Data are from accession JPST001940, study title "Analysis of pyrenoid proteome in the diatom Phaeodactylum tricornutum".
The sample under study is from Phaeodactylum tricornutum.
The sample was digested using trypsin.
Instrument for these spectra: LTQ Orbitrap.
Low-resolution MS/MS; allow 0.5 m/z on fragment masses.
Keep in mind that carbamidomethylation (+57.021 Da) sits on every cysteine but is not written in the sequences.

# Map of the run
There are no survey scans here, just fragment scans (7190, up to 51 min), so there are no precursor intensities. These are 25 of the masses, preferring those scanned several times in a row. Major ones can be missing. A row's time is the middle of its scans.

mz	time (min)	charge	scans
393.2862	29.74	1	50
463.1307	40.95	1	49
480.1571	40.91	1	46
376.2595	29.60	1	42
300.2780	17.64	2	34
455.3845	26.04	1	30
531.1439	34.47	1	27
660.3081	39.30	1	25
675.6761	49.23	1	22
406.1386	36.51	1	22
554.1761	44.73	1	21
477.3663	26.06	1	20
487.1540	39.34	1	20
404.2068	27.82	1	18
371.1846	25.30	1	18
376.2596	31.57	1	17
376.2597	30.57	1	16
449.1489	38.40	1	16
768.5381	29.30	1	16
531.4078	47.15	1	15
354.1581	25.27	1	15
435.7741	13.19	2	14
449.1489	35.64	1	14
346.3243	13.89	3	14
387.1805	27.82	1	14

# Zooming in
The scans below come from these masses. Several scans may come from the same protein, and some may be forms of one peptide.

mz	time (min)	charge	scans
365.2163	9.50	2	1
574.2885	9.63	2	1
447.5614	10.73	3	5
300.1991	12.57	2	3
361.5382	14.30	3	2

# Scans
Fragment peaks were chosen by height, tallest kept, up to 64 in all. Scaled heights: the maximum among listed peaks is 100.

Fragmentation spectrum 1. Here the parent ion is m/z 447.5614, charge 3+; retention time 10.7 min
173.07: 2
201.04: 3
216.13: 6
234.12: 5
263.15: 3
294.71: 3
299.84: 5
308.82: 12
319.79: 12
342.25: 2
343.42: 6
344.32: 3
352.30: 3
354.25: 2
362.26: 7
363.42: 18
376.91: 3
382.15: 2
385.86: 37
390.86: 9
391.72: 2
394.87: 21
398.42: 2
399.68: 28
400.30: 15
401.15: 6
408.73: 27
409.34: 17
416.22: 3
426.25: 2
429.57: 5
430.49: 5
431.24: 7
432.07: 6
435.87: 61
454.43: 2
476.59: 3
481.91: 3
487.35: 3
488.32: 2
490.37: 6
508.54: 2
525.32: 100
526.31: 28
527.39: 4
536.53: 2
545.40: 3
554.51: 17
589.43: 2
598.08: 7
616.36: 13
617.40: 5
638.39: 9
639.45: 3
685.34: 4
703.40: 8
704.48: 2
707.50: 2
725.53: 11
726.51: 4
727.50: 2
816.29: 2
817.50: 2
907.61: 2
Interpretation: SKAEAESLYQSK, confident, 99%
Marked peaks:
234.12  y2+
263.15  y4++
308.82  b6++
319.79  y5++
352.30  b7++
362.26  y3+
363.42  y6++
399.68  b8-H2O++
408.73  b8++
416.22  b4+
487.35  b5+
490.37  b9++
525.32  y4+
526.31  y4+ iso1
554.51  b10++ or y10-H2O++
598.08  b11++
616.36  b6+
617.40  b6+ iso1
638.39  y5+
639.45  y5+ iso1
685.34  b7-H2O+
703.40  b7+
704.48  b7+ iso1
725.53  y6+
726.51  y6+ iso1

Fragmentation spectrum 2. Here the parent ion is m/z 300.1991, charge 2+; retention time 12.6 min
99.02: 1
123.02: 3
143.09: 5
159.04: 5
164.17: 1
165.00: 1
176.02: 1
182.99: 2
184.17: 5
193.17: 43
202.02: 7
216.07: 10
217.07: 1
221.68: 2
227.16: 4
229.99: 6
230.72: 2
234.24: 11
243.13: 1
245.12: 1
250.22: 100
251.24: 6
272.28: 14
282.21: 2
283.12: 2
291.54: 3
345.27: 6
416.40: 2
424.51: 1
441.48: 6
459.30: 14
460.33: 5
Interpretation: no confident match

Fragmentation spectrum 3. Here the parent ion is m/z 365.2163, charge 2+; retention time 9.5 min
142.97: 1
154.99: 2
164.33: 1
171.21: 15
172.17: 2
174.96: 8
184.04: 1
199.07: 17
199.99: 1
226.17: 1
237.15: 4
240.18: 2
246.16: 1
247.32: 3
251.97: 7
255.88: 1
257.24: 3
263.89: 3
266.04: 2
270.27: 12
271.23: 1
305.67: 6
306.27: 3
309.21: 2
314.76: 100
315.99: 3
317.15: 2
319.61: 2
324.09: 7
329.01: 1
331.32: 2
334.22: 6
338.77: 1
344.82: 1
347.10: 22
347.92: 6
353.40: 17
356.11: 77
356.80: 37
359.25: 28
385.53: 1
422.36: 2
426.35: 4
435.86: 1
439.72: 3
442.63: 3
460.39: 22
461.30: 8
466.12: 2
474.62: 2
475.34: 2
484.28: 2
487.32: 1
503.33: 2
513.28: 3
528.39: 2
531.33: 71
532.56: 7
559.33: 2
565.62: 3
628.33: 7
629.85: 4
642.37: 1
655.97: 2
Interpretation: TPATIAR, confident, 98%
Marked peaks:
171.21  a2+
199.07  b2+
270.27  b3+
314.76  y6++
356.11  parent-H2O++
359.25  y3+
460.39  y4+
461.30  y4+ iso1
466.12  b5-H2O+
513.28  y5-H2O+
531.33  y5+
628.33  y6+

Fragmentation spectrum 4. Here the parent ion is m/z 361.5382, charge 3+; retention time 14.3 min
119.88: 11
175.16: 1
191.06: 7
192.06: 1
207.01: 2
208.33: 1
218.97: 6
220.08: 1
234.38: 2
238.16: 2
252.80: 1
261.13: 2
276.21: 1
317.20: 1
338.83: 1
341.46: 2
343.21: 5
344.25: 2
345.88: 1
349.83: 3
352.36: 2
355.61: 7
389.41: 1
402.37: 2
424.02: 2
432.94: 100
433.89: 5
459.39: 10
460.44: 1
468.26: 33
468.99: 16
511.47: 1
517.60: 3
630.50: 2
Interpretation: FASFIDKVR, fairly confident, 95%
Marked peaks:
191.06  a2+
432.94  y7++
459.39  y8-H2O++
468.26  y8++
517.60  y4+
630.50  y5+

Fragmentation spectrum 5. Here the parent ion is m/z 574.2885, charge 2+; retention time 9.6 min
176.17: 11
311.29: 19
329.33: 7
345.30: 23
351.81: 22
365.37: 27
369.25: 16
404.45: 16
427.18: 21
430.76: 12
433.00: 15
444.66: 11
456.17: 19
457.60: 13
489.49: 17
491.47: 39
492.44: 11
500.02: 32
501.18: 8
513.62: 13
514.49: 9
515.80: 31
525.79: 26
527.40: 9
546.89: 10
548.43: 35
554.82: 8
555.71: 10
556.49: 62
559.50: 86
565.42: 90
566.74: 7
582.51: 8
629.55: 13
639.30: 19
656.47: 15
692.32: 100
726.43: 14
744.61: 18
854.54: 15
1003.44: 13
Interpretation: AVEGVGSGSGATR, confident, 99%
Marked peaks:
404.45  y4+
456.17  b5+
489.49  y11++
491.47  y5+
492.44  y5+ iso1
548.43  y6+
565.42  parent-H2O++
582.51  b7-H2O+
692.32  y8+
726.43  b9-H2O+
744.61  b9+
854.54  b11-H2O+

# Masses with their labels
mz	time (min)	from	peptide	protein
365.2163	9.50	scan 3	TPATIAR	Clathrin heavy chain linker core motif domain-containing protein (A0A8J9S407)
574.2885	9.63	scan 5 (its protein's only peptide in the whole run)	AVEGVGSGSGATR	Peptidyl-prolyl cis-trans isomerase (B7FQT3) (rests on one peptide)
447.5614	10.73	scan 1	SKAEAESLYQSK	KRT1 of Homo sapiens (or a close relative), a contaminant
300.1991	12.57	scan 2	no label	-
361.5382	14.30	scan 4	FASFIDKVR	KRT1 of Homo sapiens (or a close relative), a contaminant

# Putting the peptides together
- Scans 1 and 4: 2 peptides of Keratin, type II cytoskeletal 1 (KRT1, P04264, Homo sapiens), a common contaminant. These scans cover residues 191-199 and 365-376 of its 644 residues.